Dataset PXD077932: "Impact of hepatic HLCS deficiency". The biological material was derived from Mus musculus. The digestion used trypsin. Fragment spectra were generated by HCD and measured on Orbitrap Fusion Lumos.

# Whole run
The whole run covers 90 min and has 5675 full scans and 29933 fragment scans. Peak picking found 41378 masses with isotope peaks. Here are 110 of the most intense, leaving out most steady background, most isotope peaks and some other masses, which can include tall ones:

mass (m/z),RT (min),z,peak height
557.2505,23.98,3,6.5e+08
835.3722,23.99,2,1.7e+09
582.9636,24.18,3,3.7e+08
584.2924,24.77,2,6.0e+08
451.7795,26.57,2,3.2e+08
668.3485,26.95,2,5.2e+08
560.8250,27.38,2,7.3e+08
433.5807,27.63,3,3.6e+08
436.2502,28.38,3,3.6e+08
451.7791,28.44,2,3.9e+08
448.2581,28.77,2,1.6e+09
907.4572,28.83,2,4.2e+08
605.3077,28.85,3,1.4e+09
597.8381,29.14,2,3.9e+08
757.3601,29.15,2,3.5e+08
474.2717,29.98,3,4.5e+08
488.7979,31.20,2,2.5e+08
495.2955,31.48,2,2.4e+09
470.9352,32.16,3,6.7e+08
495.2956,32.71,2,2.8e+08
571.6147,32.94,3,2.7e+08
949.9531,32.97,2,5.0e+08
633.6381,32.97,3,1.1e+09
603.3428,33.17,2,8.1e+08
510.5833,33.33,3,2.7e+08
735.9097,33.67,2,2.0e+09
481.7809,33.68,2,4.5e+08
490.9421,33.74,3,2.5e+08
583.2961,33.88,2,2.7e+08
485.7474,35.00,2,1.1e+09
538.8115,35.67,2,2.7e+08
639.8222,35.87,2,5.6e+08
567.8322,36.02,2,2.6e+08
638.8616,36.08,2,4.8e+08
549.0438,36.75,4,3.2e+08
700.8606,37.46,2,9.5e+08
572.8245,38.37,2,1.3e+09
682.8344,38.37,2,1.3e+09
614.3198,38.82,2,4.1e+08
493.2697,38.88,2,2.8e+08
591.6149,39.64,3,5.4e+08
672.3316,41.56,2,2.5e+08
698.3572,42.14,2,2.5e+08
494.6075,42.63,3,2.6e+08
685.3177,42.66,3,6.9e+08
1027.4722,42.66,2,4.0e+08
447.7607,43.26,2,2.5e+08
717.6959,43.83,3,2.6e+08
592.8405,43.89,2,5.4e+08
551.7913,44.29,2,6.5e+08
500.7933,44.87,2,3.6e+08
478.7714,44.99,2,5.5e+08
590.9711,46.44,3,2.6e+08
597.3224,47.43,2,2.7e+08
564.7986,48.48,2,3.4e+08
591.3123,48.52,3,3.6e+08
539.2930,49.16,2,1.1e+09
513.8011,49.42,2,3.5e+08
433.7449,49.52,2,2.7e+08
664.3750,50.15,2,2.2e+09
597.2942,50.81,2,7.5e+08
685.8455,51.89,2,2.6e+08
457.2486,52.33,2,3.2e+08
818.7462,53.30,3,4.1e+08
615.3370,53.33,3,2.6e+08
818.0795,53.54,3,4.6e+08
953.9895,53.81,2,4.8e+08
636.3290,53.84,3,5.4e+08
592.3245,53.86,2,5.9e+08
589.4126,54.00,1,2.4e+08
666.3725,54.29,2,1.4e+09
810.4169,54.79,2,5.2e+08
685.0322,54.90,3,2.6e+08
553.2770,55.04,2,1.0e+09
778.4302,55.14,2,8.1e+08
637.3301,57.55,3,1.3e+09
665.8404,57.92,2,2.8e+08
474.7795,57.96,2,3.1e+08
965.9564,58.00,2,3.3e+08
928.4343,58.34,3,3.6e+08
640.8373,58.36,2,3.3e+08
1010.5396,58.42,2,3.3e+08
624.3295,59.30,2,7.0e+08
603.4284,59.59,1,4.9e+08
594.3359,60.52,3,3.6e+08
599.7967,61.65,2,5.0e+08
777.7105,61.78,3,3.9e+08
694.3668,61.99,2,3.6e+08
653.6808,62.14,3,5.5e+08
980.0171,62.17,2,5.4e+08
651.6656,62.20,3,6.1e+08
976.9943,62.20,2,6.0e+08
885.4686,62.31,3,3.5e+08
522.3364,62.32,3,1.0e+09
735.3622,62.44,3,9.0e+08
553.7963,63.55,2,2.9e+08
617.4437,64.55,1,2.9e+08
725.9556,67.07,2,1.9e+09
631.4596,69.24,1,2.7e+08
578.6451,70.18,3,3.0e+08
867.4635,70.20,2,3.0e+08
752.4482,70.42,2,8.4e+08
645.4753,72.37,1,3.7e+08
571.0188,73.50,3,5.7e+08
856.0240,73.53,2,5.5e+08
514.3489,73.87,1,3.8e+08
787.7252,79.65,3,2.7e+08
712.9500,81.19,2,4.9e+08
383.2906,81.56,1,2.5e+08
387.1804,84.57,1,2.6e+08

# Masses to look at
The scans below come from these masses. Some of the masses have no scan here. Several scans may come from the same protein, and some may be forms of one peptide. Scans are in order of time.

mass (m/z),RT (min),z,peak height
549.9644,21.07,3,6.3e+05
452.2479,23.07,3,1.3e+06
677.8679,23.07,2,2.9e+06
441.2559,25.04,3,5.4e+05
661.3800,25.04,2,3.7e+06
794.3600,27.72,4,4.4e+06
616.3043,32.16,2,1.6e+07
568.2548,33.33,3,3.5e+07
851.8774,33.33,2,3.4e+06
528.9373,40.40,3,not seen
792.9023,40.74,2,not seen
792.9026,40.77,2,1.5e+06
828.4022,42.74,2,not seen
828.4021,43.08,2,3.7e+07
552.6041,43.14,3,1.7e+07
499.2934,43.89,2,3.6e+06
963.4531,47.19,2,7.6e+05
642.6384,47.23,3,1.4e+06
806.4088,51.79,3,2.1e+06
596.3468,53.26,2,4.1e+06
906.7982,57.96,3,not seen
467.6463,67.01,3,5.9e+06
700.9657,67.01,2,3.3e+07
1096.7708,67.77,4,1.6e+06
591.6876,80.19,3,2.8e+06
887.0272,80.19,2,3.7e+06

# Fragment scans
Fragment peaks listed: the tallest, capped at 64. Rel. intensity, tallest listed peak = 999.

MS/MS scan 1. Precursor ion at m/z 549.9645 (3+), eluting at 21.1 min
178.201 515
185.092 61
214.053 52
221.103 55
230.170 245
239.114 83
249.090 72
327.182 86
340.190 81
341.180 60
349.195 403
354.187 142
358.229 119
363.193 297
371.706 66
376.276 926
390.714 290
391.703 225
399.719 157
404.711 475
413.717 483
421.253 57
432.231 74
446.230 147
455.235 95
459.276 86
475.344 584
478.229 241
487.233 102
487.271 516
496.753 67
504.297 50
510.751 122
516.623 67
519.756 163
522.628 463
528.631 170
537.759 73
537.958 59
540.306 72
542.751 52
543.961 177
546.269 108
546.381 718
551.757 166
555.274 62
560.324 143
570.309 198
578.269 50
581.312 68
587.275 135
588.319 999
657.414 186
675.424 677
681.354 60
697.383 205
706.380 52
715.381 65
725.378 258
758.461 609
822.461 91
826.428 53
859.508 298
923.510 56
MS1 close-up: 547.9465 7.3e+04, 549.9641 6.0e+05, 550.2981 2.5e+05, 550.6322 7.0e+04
Peptide: (tmt)-QETHTM(ox)EAVK(tmt) (confidence 99%)
From: Phenylalanine--tRNA ligase, mitochondrial (Fars2, Q99M01)
Marked peaks: 221.103: int. TH-H2O, 230.170: tag ion, 239.114: int. TH, 249.090: int. TM(ox), 354.187: b4-H2O²⁺, 358.229: b1, 363.193: b4²⁺, 376.276: y1, 404.711: b5-H2O²⁺, 413.717: b5²⁺, 459.276: a2, 475.344: y2, 478.229: b6-H2O²⁺, 487.233: b6²⁺, 487.271: b2, 528.631: parent-CH4SO³⁺, 542.751: b7-H2O²⁺, 543.961: parent-H2O³⁺, 546.381: y3, 551.757: b7²⁺, 560.324: a3, 570.309: b3-H2O, 578.269: b8-H2O²⁺, 581.312: y8²⁺, 587.275: b8²⁺, 588.319: b3, 657.414: y4-H2O, 675.424: y4, 697.383: a4, 725.378: b4, 758.461: y5-CH4SO, 822.461: y5, 826.428: b5, 859.508: y6-CH4SO, 923.510: y6

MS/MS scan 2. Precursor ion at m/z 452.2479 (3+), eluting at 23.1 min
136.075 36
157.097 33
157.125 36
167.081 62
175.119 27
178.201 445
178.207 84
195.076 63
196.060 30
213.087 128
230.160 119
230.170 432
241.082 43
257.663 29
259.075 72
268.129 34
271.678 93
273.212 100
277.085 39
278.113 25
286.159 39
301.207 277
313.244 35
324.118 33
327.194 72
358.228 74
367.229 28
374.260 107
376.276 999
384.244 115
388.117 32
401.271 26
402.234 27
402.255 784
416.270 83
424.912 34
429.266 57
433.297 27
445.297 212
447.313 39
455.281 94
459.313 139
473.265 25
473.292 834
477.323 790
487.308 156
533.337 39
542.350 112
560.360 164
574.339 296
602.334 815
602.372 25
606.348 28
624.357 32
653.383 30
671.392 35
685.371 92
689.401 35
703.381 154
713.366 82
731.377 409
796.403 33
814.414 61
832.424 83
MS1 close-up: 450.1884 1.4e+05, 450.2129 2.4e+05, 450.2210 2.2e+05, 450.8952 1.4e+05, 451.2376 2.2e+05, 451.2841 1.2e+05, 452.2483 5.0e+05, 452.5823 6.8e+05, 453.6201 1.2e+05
Peptide: (tmt)-ATAEEM(ox)TK(tmt) (confidence 99%)
From: Histone deacetylase 2 (Hdac2, P70288)
Marked peaks: 230.160: y2-H2O²⁺, 230.170: tag ion, 259.075: int. EM(ox)-H2O, 273.212: a1, 277.085: int. EM(ox), 301.207: b1, 374.260: a2, 376.276: y1, 384.244: b2-H2O, 402.255: b2, 445.297: a3, 455.281: b3-H2O, 459.313: y2-H2O, 473.292: b3, 477.323: y2, 560.360: y3-CH4SO, 574.339: a4, 602.334: b4, 606.348: y3-H2O, 624.357: y3, 689.401: y4-CH4SO, 703.381: a5, 713.366: b5-H2O, 731.377: b5, 814.414: b6-CH4SO

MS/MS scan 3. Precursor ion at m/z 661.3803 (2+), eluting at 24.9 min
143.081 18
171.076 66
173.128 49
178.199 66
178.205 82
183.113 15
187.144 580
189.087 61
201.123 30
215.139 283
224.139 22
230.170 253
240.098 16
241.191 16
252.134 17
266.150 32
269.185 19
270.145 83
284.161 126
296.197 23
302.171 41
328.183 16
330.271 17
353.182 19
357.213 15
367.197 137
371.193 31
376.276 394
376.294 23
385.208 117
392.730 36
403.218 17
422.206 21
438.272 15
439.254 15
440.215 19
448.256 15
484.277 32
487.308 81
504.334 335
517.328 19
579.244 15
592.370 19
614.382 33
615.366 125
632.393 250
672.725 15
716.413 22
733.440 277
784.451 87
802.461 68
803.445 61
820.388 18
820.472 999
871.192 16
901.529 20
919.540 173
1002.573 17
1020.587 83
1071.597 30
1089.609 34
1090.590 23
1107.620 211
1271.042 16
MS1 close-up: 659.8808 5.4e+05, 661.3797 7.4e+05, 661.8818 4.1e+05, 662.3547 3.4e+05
Peptide: TLSTVSTQQK(tmt) (confidence 99%)
From: Golgin subfamily A member 2 (Golga2, Q921M4)
Marked peaks: 171.076: int. ST-H2O, 173.128: int. LS-CO, 183.113: int. LS-H2O, 187.144: a2, 189.087: int. ST, 201.123: int. LS, 215.139: b2, 230.170: tag ion, 284.161: b3-H2O, 302.171: b3, 376.276: y1, 385.208: b4-H2O, 403.218: b4, 484.277: b5-H2O, 487.308: y2-NH3, 504.334: y2, 614.382: y3-H2O, 615.366: y3-NH3, 632.393: y3, 716.413: y4-NH3, 733.440: y4, 802.461: y5-H2O, 803.445: y5-NH3, 820.472: y5, 901.529: y6-H2O, 919.540: y6, 1002.573: y7-H2O, 1020.587: y7, 1089.609: y8-H2O, 1090.590: y8-NH3, 1107.620: y8

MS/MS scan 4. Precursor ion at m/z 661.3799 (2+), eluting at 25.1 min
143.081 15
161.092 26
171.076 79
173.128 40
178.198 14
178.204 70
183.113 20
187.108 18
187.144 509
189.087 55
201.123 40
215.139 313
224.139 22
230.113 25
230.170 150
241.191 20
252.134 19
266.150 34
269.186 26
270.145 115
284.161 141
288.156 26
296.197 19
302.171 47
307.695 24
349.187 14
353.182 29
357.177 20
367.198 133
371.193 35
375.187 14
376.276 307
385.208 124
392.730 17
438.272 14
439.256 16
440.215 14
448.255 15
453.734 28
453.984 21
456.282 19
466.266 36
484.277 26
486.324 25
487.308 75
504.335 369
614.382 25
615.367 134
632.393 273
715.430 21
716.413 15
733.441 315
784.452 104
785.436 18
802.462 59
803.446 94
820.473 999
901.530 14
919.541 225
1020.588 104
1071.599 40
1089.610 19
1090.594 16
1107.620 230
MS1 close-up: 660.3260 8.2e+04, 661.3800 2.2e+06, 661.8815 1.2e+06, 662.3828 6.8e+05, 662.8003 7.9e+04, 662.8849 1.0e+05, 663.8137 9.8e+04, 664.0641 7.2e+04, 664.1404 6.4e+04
Same precursor as scan 3 and at about the same time. The peaks in common include that scan's y1, y2, y3, y4, y5, y6, y7 and y8.
Peptide: TLSTVSTQQK(tmt) (confidence 99%)
From: Golgin subfamily A member 2 (Golga2, Q921M4)
Marked peaks: 161.092: int. ST-CO, 171.076: int. ST-H2O, 173.128: int. LS-CO, 183.113: int. LS-H2O, 187.108: int. VS, 187.144: a2, 189.087: int. ST, 201.123: int. LS, 215.139: b2, 230.113: int. TQ, 230.170: tag ion, 270.145: int. STV-H2O, 284.161: b3-H2O, 288.156: int. STV, 302.171: b3, 375.187: int. STVS, 376.276: y1, 385.208: b4-H2O, 484.277: b5-H2O, 486.324: y2-H2O, 487.308: y2-NH3, 504.335: y2, 614.382: y3-H2O, 615.367: y3-NH3, 632.393: y3, 715.430: y4-H2O, 716.413: y4-NH3, 733.441: y4, 802.462: y5-H2O, 803.446: y5-NH3, 820.473: y5, 901.530: y6-H2O, 919.541: y6, 1020.588: y7, 1089.610: y8-H2O, 1090.594: y8-NH3, 1107.620: y8

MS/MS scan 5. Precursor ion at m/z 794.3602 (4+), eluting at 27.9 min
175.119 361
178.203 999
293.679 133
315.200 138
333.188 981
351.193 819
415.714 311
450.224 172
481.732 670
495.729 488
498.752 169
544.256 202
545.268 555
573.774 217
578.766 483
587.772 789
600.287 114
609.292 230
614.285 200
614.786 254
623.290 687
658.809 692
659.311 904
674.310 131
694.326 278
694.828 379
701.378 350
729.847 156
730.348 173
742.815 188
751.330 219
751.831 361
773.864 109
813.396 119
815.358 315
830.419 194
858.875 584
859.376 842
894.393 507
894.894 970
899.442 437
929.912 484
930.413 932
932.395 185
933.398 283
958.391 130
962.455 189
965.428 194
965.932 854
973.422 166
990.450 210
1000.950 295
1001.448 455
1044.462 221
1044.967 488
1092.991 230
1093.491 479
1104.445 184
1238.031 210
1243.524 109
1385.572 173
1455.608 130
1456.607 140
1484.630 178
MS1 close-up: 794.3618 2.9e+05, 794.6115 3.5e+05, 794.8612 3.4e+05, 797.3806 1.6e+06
Peptide: (tmt)-RAEDEC(cam)PSAAAASGAPGSRGDEEEPDSAR (confidence 99%)
From: PRKC apoptosis WT1 regulator protein (Pawr, Q925B0)
Marked peaks: 175.119: y1, 293.679: b3²⁺, 333.188: y3, 351.193: b4²⁺, 415.714: b5²⁺, 495.729: b6²⁺, 544.256: b7²⁺, 545.268: y5, 578.766: b8-H2O²⁺, 587.772: b8²⁺, 614.285: b9-H2O²⁺, 614.786: b9-H2O²⁺+i, 623.290: b9²⁺, 658.809: b10²⁺, 659.311: b10²⁺+i, 674.310: y6, 694.326: b11²⁺, 694.828: b11²⁺+i, 701.378: b4, 729.847: b12²⁺, 730.348: b12²⁺+i, 742.815: y14-NH3²⁺, 751.330: y14²⁺, 751.831: y14²⁺+i, 813.396: b5-NH3, 815.358: y16²⁺, 830.419: b5, 858.875: y17²⁺, 859.376: y17²⁺+i, 894.393: y18²⁺, 894.894: y18²⁺+i, 929.912: y19²⁺, 930.413: y19²⁺+i, 932.395: y8, 962.455: a6, 965.428: y20²⁺, 973.422: b6-NH3, 990.450: b6, 1000.950: y21²⁺, 1001.448: y21²⁺+i, 1044.462: y22²⁺, 1044.967: y22²⁺+i, 1092.991: y23²⁺, 1093.491: y23²⁺+i, 1104.445: y10, 1243.524: y11-NH3, 1484.630: y14-NH3

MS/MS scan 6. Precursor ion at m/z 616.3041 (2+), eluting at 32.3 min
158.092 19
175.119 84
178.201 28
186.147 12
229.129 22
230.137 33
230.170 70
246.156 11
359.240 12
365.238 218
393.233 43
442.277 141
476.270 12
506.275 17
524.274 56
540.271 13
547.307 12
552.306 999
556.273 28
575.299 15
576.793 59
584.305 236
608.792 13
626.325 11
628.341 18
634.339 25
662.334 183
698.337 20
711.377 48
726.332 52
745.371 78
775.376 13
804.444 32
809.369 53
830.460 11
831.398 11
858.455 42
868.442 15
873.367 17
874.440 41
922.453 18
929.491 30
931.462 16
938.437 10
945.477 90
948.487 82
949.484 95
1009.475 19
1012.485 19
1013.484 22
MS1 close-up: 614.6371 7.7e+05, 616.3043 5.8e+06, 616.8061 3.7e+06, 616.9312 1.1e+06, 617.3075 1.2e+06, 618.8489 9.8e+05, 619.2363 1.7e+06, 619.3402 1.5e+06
Peptide: (tmt)-YM(ox)ADM(ox)IAR (confidence 99%)
From: Carboxymethylenebutenolidase homolog (Cmbl, Q8R1G2)
Marked peaks: 158.092: y1-NH3, 175.119: y1, 229.129: y2-NH3, 230.170: tag ion, 246.156: y2, 359.240: y3, 365.238: a1, 393.233: b1, 442.277: y4-CH4SO, 476.270: b2-CH4SO, 506.275: y4, 540.271: b2, 547.307: b3-CH4SO, 584.305: parent-CH4SO²⁺, 628.341: y6-CH4SO, 662.334: b4-CH4SO, 698.337: a4, 726.332: b4, 775.376: y7-CH4SO, 809.369: b5-CH4SO, 873.367: b5, 922.453: b6-CH4SO

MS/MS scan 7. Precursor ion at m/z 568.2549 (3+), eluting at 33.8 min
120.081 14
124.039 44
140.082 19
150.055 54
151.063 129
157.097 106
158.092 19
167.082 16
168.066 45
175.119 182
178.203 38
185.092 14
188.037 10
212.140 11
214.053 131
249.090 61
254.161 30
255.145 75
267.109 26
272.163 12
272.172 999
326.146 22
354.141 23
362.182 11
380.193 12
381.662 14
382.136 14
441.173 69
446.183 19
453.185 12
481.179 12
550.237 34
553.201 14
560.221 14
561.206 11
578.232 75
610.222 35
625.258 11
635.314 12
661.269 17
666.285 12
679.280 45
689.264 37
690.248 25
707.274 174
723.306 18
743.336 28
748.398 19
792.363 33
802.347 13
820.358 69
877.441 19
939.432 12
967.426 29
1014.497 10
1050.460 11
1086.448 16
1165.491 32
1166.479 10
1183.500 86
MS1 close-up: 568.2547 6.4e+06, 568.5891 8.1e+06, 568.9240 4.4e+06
Peptide: TM(ox)PGGNDHEIFTDPR (confidence 98%)
From: Phosphomannomutase 2 (Pmm2, Q9Z2M7)
Marked peaks: 120.081: F immonium, 158.092: y1-NH3, 175.119: y1, 185.092: b2-CH4SO, 249.090: b2, 254.161: y2-H2O, 255.145: y2-NH3, 267.109: int. HE, 272.172: y2, 326.146: int. PGGN, 362.182: int. HEI-H2O, 380.193: int. HEI, 382.136: int. DHE, 441.173: int. PGGND, 578.232: int. PGGNDH, 625.258: b7-CH4SO, 635.314: y5, 748.398: y6, 877.441: y7, 1014.497: y8

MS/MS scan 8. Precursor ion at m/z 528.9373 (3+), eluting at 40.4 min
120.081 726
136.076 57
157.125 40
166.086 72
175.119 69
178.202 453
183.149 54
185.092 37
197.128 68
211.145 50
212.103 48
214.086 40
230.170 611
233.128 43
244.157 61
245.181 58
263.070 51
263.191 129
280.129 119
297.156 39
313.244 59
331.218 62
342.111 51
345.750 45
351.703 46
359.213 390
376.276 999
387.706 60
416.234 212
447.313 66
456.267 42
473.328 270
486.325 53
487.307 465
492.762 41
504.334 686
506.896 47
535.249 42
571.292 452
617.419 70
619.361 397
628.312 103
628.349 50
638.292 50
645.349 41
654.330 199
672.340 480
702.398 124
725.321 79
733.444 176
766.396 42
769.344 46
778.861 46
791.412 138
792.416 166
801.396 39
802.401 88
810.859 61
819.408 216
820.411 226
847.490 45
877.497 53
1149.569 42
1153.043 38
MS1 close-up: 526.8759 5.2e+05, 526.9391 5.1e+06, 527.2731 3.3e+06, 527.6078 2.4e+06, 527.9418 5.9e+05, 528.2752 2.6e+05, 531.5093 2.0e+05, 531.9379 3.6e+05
Peptide: (tmt)-EPDTFM(ox)DQK(tmt) (confidence 99%)
From: Cadherin-1 (Cdh1, P09803)
Marked peaks: 120.081: F immonium, 230.170: tag ion, 244.157: y2-NH3²⁺, 263.070: int. M(ox)D, 331.218: a1, 359.213: b1, 376.276: y1, 456.267: b2, 486.325: y2-H2O, 487.307: y2-NH3, 504.334: y2, 571.292: b3, 619.361: y3, 654.330: b4-H2O, 672.340: b4, 702.398: y4-CH4SO, 766.396: y4, 791.412: a5, 801.396: b5-H2O, 819.408: b5, 820.411: b5+i

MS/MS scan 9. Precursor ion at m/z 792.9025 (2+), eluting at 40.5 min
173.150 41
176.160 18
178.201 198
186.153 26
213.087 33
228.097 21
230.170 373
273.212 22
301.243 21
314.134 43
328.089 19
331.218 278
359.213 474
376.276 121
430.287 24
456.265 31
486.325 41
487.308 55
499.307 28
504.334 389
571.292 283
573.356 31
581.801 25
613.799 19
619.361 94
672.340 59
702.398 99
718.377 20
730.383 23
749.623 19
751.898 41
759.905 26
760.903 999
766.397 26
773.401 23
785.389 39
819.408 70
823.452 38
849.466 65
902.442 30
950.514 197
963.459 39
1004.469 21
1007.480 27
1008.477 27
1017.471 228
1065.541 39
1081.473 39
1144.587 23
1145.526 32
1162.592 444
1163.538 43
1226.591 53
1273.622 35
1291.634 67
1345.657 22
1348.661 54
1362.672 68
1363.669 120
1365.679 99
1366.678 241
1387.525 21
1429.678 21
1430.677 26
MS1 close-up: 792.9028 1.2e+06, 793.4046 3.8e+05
Same neutral mass as scan 8, at another charge and at about the same time. The peaks in common include that scan's b2, b3, b4, b5, y1, y2, y3 and y4.
Peptide: (tmt)-EPDTFM(ox)DQK(tmt) (confidence 99%)
From: Cadherin-1 (Cdh1, P09803)
Marked peaks: 230.170: tag ion, 314.134: int. PDT, 331.218: a1, 359.213: b1, 376.276: y1, 456.265: b2, 486.325: y2-H2O, 487.308: y2-NH3, 504.334: y2, 571.292: b3, 581.801: y8-CH4SO²⁺, 613.799: y8²⁺, 619.361: y3, 672.340: b4, 702.398: y4-CH4SO, 760.903: parent-CH4SO²⁺, 766.397: y4, 819.408: b5, 849.466: y5-CH4SO, 902.442: b6-CH4SO, 950.514: y6-CH4SO, 1017.471: b7-CH4SO, 1065.541: y7-CH4SO, 1081.473: b7, 1145.526: b8-CH4SO, 1162.592: y8-CH4SO, 1226.591: y8

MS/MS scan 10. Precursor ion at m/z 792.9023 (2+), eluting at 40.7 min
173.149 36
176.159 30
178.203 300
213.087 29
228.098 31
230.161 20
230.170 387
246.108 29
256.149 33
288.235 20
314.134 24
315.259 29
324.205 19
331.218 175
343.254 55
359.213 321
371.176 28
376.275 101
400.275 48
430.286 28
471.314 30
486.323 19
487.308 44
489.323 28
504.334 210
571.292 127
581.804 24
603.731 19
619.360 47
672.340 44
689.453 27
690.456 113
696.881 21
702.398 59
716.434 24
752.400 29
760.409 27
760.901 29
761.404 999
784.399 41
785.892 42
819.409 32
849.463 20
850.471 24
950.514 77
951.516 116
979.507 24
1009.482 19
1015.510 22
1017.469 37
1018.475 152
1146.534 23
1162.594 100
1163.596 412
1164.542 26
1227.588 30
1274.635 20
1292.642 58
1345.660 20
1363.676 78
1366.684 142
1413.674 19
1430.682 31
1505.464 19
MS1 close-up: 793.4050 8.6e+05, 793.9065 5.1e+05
The same neutral mass as scan 8, at another charge and at about the same time. The peaks in common include that scan's b1, b3, b4, b5, y1, y2 and y3.
Peptide: (tmt)-EPDTFM(ox)DQK(tmt) (confidence 99%)
From: Cadherin-1 (Cdh1, P09803)
Marked peaks: 230.170: tag ion, 314.134: int. PDT, 331.218: a1, 359.213: b1, 376.275: y1, 486.323: y2-H2O, 487.308: y2-NH3, 504.334: y2, 571.292: b3, 619.360: y3, 672.340: b4, 702.398: y4-CH4SO, 760.901: parent-CH4SO²⁺, 819.409: b5, 849.463: y5-CH4SO, 950.514: y6-CH4SO, 1017.469: b7-CH4SO, 1162.594: y8-CH4SO

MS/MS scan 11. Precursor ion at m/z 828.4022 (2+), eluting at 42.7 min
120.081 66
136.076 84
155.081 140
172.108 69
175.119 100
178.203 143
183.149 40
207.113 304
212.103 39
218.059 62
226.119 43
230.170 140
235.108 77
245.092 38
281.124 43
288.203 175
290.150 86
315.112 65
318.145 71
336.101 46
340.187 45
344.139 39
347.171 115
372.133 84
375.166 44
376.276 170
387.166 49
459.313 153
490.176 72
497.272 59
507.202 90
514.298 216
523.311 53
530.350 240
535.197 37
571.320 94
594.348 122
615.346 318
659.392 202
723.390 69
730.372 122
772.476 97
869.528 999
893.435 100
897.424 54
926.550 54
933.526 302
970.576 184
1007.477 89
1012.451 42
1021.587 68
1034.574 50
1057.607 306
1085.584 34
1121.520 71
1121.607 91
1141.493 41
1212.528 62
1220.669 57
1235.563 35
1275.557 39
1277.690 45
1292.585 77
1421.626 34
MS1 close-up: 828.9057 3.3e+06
Peptide: C(cam)GPGYSTPLEAM(ox)K(tmt) (confidence 99%)
From: Methanethiol oxidase (Selenbp1, P17563)
Marked peaks: 136.076: Y immonium, 218.059: b2, 230.170: tag ion, 315.112: b3, 344.139: a4, 372.133: b4, 376.276: y1, 459.313: y2-CH4SO, 507.202: a5, 523.311: y2, 530.350: y3-CH4SO, 535.197: b5, 594.348: y3, 659.392: y4-CH4SO, 723.390: y4, 772.476: y5-CH4SO, 869.528: y6-CH4SO, 933.526: y6, 970.576: y7-CH4SO, 1034.574: y7, 1057.607: y8-CH4SO, 1121.607: y8, 1220.669: y9-CH4SO, 1277.690: y10-CH4SO

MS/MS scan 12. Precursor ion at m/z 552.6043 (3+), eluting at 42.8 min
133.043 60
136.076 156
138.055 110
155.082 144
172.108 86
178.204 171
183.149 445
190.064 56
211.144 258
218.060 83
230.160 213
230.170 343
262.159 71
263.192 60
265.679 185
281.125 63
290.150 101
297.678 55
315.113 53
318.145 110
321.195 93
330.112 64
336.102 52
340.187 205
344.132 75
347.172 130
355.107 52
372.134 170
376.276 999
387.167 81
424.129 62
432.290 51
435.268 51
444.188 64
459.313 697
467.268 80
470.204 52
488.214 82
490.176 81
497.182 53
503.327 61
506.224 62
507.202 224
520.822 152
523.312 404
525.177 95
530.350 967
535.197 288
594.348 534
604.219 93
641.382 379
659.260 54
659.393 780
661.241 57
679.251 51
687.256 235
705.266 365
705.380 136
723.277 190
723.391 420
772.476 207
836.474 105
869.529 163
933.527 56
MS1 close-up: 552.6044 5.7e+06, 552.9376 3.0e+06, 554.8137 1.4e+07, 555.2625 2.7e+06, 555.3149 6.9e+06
The same neutral mass as scan 11, at another charge and at about the same time. The peaks in common include that scan's b3, b4, b5, y1, y2, y3, y4 and y6.
Peptide: C(cam)GPGYSTPLEAM(ox)K(tmt) (confidence 99%)
From: Methanethiol oxidase (Selenbp1, P17563)
Marked peaks: 133.043: a1, 136.076: Y immonium, 190.064: a2, 218.060: b2, 230.160: y2-CH4SO²⁺, 230.170: tag ion, 262.159: y2²⁺, 265.679: y3-CH4SO²⁺, 297.678: y3²⁺, 315.113: b3, 318.145: int. PGY, 340.187: int. PLE, 372.134: b4, 376.276: y1, 435.268: y6-CH4SO²⁺, 459.313: y2-CH4SO, 467.268: y6²⁺, 506.224: int. PGYST, 507.202: a5, 523.312: y2, 530.350: y3-CH4SO, 535.197: b5, 594.348: y3, 604.219: b6-H2O, 659.393: y4-CH4SO, 705.266: b7-H2O, 705.380: y4-H2O, 723.277: b7, 723.391: y4, 772.476: y5-CH4SO, 836.474: y5, 869.529: y6-CH4SO, 933.527: y6

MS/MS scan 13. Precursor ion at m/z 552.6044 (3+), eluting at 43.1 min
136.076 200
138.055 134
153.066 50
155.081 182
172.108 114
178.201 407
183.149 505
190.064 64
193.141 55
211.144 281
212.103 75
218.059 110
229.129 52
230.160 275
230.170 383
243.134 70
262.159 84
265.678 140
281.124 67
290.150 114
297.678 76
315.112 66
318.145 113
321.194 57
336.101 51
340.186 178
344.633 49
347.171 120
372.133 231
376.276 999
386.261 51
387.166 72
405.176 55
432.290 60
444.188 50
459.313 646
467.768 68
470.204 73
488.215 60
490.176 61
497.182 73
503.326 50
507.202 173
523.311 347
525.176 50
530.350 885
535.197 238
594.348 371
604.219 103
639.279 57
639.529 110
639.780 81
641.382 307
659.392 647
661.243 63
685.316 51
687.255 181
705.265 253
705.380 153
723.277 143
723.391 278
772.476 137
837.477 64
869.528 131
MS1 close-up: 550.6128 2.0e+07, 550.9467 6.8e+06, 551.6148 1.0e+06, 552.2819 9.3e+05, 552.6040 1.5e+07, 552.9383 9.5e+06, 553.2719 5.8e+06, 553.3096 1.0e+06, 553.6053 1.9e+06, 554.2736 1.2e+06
Same precursor as scan 12 and at about the same time. Recurring here: scan 12's b5, b7, y1, y2, y2²⁺, y3, y3²⁺ and y4.
Peptide: C(cam)GPGYSTPLEAM(ox)K(tmt) (confidence 99%)
From: Methanethiol oxidase (Selenbp1, P17563)
Marked peaks: 136.076: Y immonium, 190.064: a2, 212.103: int. GPG, 218.059: b2, 230.160: y2-CH4SO²⁺, 230.170: tag ion, 262.159: y2²⁺, 265.678: y3-CH4SO²⁺, 297.678: y3²⁺, 315.112: b3, 318.145: int. PGY, 340.186: int. PLE, 372.133: b4, 376.276: y1, 405.176: int. PGYS, 459.313: y2-CH4SO, 507.202: a5, 523.311: y2, 530.350: y3-CH4SO, 535.197: b5, 594.348: y3, 604.219: b6-H2O, 659.392: y4-CH4SO, 705.265: b7-H2O, 705.380: y4-H2O, 723.277: b7, 723.391: y4, 772.476: y5-CH4SO, 869.528: y6-CH4SO

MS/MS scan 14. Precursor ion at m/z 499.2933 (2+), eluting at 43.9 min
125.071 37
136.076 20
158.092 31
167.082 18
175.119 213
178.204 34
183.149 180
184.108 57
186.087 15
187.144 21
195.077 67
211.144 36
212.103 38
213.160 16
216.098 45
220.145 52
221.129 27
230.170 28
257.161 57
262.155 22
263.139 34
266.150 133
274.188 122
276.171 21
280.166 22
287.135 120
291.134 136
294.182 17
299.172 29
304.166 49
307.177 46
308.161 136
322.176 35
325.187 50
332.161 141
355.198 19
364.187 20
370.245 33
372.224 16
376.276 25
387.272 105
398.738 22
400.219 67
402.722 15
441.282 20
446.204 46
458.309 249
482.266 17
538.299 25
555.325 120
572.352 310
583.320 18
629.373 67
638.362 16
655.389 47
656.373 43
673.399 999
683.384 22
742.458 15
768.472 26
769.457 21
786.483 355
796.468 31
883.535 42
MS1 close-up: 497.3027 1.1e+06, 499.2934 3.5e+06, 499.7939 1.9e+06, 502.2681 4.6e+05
Peptide: NPITNALVR (confidence 99%)
From: N-fatty-acyl-amino acid synthase/hydrolase PM20D1 (Pm20d1, Q8C165)
Marked peaks: 158.092: y1-NH3, 175.119: y1, 183.149: int. PI-CO, 184.108: a2, 186.087: int. NA, 195.077: b2-NH3, 211.144: int. PI, 212.103: b2, 213.160: int. LV, 216.098: int. TN, 257.161: y2-NH3, 274.188: y2, 287.135: int. TNA, 299.172: int. NAL, 307.177: b3-H2O, 308.161: b3-NH3, 325.187: b3, 370.245: y3-NH3, 387.272: y3, 400.219: int. ITNA, 441.282: y4-NH3, 458.309: y4, 555.325: y5-NH3, 572.352: y5, 655.389: y6-H2O, 656.373: y6-NH3, 673.399: y6, 768.472: y7-H2O, 769.457: y7-NH3, 786.483: y7, 883.535: y8

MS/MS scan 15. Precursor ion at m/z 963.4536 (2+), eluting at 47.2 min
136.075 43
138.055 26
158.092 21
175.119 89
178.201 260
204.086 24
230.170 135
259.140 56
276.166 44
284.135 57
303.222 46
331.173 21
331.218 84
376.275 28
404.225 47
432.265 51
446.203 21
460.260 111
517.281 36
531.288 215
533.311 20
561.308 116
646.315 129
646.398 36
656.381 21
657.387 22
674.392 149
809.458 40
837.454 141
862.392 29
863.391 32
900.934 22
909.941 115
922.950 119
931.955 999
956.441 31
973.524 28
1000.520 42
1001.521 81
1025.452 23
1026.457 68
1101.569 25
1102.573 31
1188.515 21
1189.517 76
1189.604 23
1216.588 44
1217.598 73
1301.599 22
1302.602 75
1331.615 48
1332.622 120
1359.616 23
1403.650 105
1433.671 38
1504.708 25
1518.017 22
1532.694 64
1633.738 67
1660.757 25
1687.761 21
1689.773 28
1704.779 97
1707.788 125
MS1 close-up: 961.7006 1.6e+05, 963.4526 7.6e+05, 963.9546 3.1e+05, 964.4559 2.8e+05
Peptide: (tmt)-TETLYYTDDTAM(ox)TR (confidence 99%)
From: ADP-ribosylhydrolase ARH3 (Adprs, Q8CG72)
Marked peaks: 136.075: Y immonium, 158.092: y1-NH3, 175.119: y1, 230.170: tag ion, 259.140: y2-NH3, 276.166: y2, 303.222: a1, 331.218: b1, 432.265: a2, 460.260: b2, 531.288: y5-CH4SO, 533.311: a3, 561.308: b3, 646.315: y6-CH4SO, 646.398: a4, 656.381: b4-H2O, 674.392: b4, 809.458: a5, 837.454: b5, 862.392: y8-CH4SO, 1000.520: b6, 1025.452: y9-CH4SO, 1101.569: b7, 1102.573: b7+i, 1188.515: y10-CH4SO, 1216.588: b8, 1301.599: y11-CH4SO, 1331.615: b9

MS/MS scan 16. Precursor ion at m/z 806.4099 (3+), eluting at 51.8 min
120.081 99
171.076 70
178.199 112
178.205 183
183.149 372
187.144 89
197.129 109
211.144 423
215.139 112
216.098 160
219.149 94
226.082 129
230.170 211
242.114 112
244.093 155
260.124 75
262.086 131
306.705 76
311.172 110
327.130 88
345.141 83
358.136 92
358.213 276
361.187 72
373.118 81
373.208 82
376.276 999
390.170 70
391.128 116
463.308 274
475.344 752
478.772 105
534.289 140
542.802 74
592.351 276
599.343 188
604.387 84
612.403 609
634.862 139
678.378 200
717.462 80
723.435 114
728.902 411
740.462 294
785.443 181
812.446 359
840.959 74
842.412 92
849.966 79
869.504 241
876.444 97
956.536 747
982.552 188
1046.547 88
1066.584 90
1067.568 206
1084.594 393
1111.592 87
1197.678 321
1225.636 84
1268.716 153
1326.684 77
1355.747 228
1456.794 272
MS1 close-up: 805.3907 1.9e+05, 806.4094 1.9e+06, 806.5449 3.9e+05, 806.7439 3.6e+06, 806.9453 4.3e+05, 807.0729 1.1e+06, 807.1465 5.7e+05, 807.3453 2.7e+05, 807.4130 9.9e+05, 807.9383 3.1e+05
Peptide: LTNENM(ox)EITSALQSEQHVK(tmt) (confidence 99%)
From: Golgin subfamily A member 2 (Golga2, Q921M4)
Marked peaks: 187.144: a2, 197.129: b2-H2O, 215.139: b2, 216.098: int. TN, 226.082: int. NE-H2O, 230.170: tag ion, 242.114: int. TSA-H2O, 244.093: int. NE, 260.124: int. TSA, 262.086: int. NM(ox), 306.705: y3²⁺, 311.172: b3-H2O, 327.130: int. TNE-H2O, 345.141: int. TNE, 358.136: int. NEN, 373.118: int. ENM(ox)-H2O, 373.208: int. ITSA, 376.276: y1, 390.170: int. M(ox)EI, 391.128: int. ENM(ox), 475.344: y2, 478.772: y6²⁺, 534.289: y7-NH3²⁺, 542.802: y7²⁺, 599.343: y8²⁺, 612.403: y3, 634.862: y9²⁺, 678.378: y10²⁺, 723.435: y4-NH3, 728.902: y11²⁺, 740.462: y4, 785.443: y12²⁺, 840.959: y13-H2O²⁺, 849.966: y13²⁺, 869.504: y5, 956.536: y6, 1066.584: y7-H2O, 1067.568: y7-NH3, 1084.594: y7, 1197.678: y8, 1268.716: y9, 1355.747: y10, 1456.794: y11

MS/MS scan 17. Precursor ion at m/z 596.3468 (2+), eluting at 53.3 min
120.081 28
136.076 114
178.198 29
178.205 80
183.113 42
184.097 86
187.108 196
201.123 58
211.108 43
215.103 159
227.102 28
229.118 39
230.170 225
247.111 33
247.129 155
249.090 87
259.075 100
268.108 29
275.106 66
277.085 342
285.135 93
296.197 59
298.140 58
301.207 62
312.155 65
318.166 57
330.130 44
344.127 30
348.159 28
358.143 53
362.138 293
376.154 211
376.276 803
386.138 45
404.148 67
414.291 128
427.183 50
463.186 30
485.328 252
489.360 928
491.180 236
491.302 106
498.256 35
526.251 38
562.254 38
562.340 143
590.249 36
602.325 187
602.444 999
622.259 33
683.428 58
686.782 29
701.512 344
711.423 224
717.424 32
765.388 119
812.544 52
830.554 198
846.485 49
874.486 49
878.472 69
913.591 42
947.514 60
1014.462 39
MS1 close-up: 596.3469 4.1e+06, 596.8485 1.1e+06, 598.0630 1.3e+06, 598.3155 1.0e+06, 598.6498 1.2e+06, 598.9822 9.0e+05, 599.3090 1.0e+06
Peptide: DVM(ox)EVILK(tmt) (confidence 99%)
From: L-2-hydroxyglutarate dehydrogenase, mitochondrial (L2hgdh, Q91YP0)
Marked peaks: 187.108: a2, 201.123: int. EV-CO, 211.108: int. EV-H2O, 215.103: b2, 229.118: int. EV, 230.170: tag ion, 247.111: int. VM(ox), 249.090: int. M(ox)E-CO, 259.075: int. M(ox)E-H2O, 277.085: int. M(ox)E, 298.140: b3-CH4SO, 344.127: b3-H2O, 358.143: int. VM(ox)E-H2O, 362.138: b3, 376.154: int. VM(ox)E, 376.276: y1, 427.183: b4-CH4SO, 463.186: a4, 489.360: y2, 491.180: b4, 526.251: b5-CH4SO, 562.254: a5, 590.249: b5, 602.444: y3, 701.512: y4, 812.544: y5-H2O, 830.554: y5, 913.591: y6-CH4SO

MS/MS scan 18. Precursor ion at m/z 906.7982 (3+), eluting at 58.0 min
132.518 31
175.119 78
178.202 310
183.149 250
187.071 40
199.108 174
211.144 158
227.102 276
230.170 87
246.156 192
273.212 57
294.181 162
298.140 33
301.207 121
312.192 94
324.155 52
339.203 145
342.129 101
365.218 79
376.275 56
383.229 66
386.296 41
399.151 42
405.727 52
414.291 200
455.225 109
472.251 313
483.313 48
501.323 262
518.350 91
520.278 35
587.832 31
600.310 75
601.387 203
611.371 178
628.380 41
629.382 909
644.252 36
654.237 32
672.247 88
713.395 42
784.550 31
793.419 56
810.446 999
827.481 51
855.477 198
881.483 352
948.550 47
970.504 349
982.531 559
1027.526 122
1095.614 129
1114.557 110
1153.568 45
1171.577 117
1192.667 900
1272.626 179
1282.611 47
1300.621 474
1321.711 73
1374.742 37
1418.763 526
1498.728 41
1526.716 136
Peptide: (tmt)-ALSQPEDGSGEPEPLTAPLQPEAR (confidence 99%)
From: Isoform 2 of E3 ubiquitin-protein ligase AMFR (Amfr, Q9R049-2)
Marked peaks: 175.119: y1, 183.149: int. PL-CO, 187.071: int. GE, 199.108: int. PE-CO, 211.144: int. PL, 227.102: int. PE, 230.170: tag ion, 246.156: y2, 273.212: a1, 294.181: int. PLT-H2O, 298.140: int. PEA, 301.207: b1, 312.192: int. PLT, 324.155: int. PEP, 339.203: int. PLQ, 342.129: int. PED, 383.229: int. PLTA, 386.296: a2, 399.151: int. PEDG, 405.727: y7²⁺, 414.291: b2, 455.225: y4-NH3, 472.251: y4, 483.313: b3-H2O, 501.323: b3, 587.832: y11-H2O²⁺, 600.310: y5, 601.387: a4, 611.371: b4-H2O, 629.382: b4, 713.395: y6, 793.419: y7-NH3, 810.446: y7, 827.481: a6, 855.477: b6, 881.483: y8, 970.504: b7, 982.531: y9, 1027.526: b8, 1095.614: y10, 1114.557: b9, 1153.568: b10-H2O, 1171.577: b10, 1192.667: y11, 1272.626: a11, 1282.611: b11-H2O, 1300.621: b11, 1321.711: y12, 1418.763: y13, 1498.728: a13, 1526.716: b13

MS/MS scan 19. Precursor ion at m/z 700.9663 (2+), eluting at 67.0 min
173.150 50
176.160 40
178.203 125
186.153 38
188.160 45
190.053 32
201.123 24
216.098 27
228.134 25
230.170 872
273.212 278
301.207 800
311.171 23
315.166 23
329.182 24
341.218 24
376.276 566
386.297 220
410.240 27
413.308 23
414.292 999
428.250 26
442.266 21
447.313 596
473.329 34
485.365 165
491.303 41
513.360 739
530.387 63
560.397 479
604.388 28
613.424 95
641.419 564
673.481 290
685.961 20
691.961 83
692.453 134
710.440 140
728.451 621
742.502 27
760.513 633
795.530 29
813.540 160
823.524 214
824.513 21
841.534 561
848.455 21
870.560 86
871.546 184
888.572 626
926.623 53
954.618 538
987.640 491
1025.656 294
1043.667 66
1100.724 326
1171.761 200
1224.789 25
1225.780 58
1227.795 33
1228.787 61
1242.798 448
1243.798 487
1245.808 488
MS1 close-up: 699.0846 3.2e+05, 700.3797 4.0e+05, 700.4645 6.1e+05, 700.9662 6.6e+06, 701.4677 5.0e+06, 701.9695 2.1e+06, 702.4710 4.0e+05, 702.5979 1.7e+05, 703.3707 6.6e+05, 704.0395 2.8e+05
Peptide: (tmt)-ALVQSLLAK(tmt) (confidence 99%)
From: ADP-ribosylhydrolase ARH3 (Adprs, Q8CG72)
Marked peaks: 201.123: int. SL, 216.098: int. QS, 228.134: int. VQ, 230.170: tag ion, 273.212: a1, 301.207: b1, 311.171: int. QSL-H2O, 315.166: int. VQS, 329.182: int. QSL, 341.218: int. LVQ, 376.276: y1, 386.297: a2, 414.292: b2, 428.250: int. LVQS, 442.266: int. QSLL, 447.313: y2, 485.365: a3, 513.360: b3, 560.397: y3, 613.424: a4, 641.419: b4, 673.481: y4, 691.961: parent-H2O²⁺, 692.453: parent-NH3²⁺, 710.440: b5-H2O, 728.451: b5, 742.502: y5-H2O, 760.513: y5, 813.540: a6, 823.524: b6-H2O, 824.513: b6-NH3, 841.534: b6, 870.560: y6-H2O, 871.546: y6-NH3, 888.572: y6, 926.623: a7, 954.618: b7, 987.640: y7, 1025.656: b8, 1100.724: y8

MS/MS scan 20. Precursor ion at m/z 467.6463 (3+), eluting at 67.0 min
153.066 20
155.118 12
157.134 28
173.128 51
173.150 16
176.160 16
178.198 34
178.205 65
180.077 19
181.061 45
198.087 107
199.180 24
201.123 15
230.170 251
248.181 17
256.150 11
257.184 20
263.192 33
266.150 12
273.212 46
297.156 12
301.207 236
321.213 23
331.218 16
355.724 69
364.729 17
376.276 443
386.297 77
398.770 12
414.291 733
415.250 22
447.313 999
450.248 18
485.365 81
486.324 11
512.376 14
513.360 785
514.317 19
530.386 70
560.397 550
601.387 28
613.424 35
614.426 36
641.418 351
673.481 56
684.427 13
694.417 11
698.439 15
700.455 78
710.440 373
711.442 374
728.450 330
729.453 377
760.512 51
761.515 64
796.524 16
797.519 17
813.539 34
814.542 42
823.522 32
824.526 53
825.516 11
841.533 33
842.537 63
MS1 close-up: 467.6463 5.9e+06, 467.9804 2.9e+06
Same neutral mass as scan 19, in a different charge state and at about the same time. The peaks in common include scan 19's b4, b5, b6, y1, y2, y3, y4 and y5.
Peptide: (tmt)-ALVQSLLAK(tmt) (confidence 99%)
From: ADP-ribosylhydrolase ARH3 (Adprs, Q8CG72)
Marked peaks: 173.128: int. SL-CO, 201.123: int. SL, 230.170: tag ion, 273.212: a1, 301.207: b1, 376.276: y1, 386.297: a2, 414.291: b2, 447.313: y2, 485.365: a3, 513.360: b3, 560.397: y3, 613.424: a4, 641.418: b4, 673.481: y4, 700.455: a5, 710.440: b5-H2O, 728.450: b5, 760.512: y5, 813.539: a6, 823.522: b6-H2O, 841.533: b6

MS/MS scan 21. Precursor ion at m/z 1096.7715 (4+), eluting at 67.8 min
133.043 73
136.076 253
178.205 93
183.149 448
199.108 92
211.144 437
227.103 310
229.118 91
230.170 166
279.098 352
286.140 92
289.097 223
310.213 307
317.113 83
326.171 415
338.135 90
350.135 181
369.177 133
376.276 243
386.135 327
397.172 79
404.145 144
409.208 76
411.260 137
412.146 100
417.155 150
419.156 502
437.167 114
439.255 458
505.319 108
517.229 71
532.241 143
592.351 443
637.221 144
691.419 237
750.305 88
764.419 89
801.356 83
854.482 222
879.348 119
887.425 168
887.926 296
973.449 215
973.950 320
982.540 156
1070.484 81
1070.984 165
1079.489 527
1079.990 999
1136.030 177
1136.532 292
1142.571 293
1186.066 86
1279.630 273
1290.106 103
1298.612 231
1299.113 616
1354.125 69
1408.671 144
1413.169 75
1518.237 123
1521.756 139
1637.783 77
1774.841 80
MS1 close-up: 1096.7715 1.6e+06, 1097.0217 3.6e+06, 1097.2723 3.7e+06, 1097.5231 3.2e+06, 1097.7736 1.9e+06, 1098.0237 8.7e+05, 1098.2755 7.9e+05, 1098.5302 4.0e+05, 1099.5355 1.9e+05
Peptide: (tmt)-RNNSYTC(cam)YTAAIC(cam)GMPVHTTFRASDTSSAPEDSEK(tmt) picked at isotope +1 (confidence 55%); something unlisted (confidence 45%)
From: Sodium-dependent phosphate transporter 2 (Slc20a2, Q80UP8), if the peptide is right
Marked peaks: 133.043: C(cam) immonium, 136.076: Y immonium, 230.170: tag ion, 376.276: y1, 505.319: y2, 592.351: y3, 1279.630: y10, 1290.106: y22²⁺

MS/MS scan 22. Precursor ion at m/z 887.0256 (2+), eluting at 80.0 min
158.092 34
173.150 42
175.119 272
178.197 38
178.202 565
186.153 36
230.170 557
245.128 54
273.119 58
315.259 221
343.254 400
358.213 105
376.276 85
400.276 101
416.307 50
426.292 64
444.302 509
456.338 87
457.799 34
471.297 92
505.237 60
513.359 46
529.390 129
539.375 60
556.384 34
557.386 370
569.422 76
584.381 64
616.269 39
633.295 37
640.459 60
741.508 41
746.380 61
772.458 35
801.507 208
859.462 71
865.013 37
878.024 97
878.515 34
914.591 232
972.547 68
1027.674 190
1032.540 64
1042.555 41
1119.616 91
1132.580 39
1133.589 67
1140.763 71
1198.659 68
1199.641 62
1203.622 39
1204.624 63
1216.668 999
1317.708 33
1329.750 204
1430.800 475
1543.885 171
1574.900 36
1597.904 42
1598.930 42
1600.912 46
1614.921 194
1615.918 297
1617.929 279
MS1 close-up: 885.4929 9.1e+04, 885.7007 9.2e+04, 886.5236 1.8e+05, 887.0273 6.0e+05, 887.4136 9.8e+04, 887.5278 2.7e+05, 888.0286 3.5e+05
Peptide: (tmt)-LTLPFLLLQGSADR (confidence 99%)
From: Monoglyceride lipase (Mgll, O35678)
Marked peaks: 158.092: y1-NH3, 175.119: y1, 230.170: tag ion, 245.128: int. PF, 273.119: y2-NH3, 315.259: a1, 343.254: b1, 358.213: int. LPF, 416.307: a2, 426.292: b2-H2O, 444.302: b2, 471.297: int. LPFL, 505.237: y5, 529.390: a3, 539.375: b3-H2O, 557.386: b3, 584.381: int. PFLLL, 616.269: y6-NH3, 633.295: y6, 746.380: y7, 801.507: b5, 859.462: y8, 878.024: parent-H2O²⁺, 878.515: parent-NH3²⁺, 914.591: b6, 972.547: y9, 1027.674: b7, 1119.616: y10, 1140.763: b8, 1198.659: y11-H2O, 1199.641: y11-NH3, 1216.668: y11, 1329.750: y12, 1430.800: y13, 1598.930: b13

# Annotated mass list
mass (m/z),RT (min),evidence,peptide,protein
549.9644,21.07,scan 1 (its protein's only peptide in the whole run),(tmt)-QETHTM(ox)EAVK(tmt),Fars2 (rests on one peptide)
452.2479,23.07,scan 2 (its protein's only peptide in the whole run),(tmt)-ATAEEM(ox)TK(tmt),Hdac2 (rests on one peptide)
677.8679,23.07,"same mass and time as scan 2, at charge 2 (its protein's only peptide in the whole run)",(tmt)-ATAEEM(ox)TK(tmt),Hdac2 (rests on one peptide)
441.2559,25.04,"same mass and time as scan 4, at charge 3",TLSTVSTQQK(tmt),Golga2
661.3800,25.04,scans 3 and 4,TLSTVSTQQK(tmt),Golga2
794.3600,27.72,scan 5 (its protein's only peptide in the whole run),(tmt)-RAEDEC(cam)PSAAAASGAPGSRGDEEEPDSAR,Pawr (rests on one peptide)
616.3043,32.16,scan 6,(tmt)-YM(ox)ADM(ox)IAR,Cmbl
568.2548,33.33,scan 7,TM(ox)PGGNDHEIFTDPR,Pmm2
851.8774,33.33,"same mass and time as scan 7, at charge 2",TM(ox)PGGNDHEIFTDPR,Pmm2
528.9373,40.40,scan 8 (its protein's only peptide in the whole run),(tmt)-EPDTFM(ox)DQK(tmt),Cdh1 (rests on one peptide)
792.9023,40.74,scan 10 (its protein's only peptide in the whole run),(tmt)-EPDTFM(ox)DQK(tmt),Cdh1 (rests on one peptide)
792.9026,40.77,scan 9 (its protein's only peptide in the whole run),(tmt)-EPDTFM(ox)DQK(tmt),Cdh1 (rests on one peptide)
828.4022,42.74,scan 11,C(cam)GPGYSTPLEAM(ox)K(tmt),Selenbp1
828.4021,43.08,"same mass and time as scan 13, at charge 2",C(cam)GPGYSTPLEAM(ox)K(tmt),Selenbp1
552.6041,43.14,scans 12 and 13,C(cam)GPGYSTPLEAM(ox)K(tmt),Selenbp1
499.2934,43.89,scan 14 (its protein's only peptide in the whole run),NPITNALVR,Pm20d1 (rests on one peptide)
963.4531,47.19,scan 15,(tmt)-TETLYYTDDTAM(ox)TR,Adprs
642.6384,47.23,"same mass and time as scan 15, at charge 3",(tmt)-TETLYYTDDTAM(ox)TR,Adprs
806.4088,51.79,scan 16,LTNENM(ox)EITSALQSEQHVK(tmt),Golga2
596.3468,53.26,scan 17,DVM(ox)EVILK(tmt),L2hgdh
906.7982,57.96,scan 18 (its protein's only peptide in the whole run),(tmt)-ALSQPEDGSGEPEPLTAPLQPEAR,Amfr (rests on one peptide)
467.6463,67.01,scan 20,(tmt)-ALVQSLLAK(tmt),Adprs
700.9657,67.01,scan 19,(tmt)-ALVQSLLAK(tmt),Adprs
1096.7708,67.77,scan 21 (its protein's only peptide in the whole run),(tmt)-RNNSYTC(cam)YTAAIC(cam)GMPVHTTFRASDTSSAPEDSEK(tmt) picked at isotope +1 (uncertain),"Slc20a2, if the peptide is right (rests on one peptide)"
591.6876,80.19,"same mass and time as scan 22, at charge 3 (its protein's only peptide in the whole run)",(tmt)-LTLPFLLLQGSADR,Mgll (rests on one peptide)
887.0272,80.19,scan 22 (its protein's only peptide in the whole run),(tmt)-LTLPFLLLQGSADR,Mgll (rests on one peptide)

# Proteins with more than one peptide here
- Scans 3, 4 and 16: 2 peptides of Golgin subfamily A member 2 (Golga2, Q921M4). These scans cover residues 271-280 and 559-577 of its 999 residues.
- Scans 15, 19 and 20: 2 peptides of ADP-ribosylhydrolase ARH3 (Adprs, Q8CG72). These scans cover residues 76-98 of its 370 residues.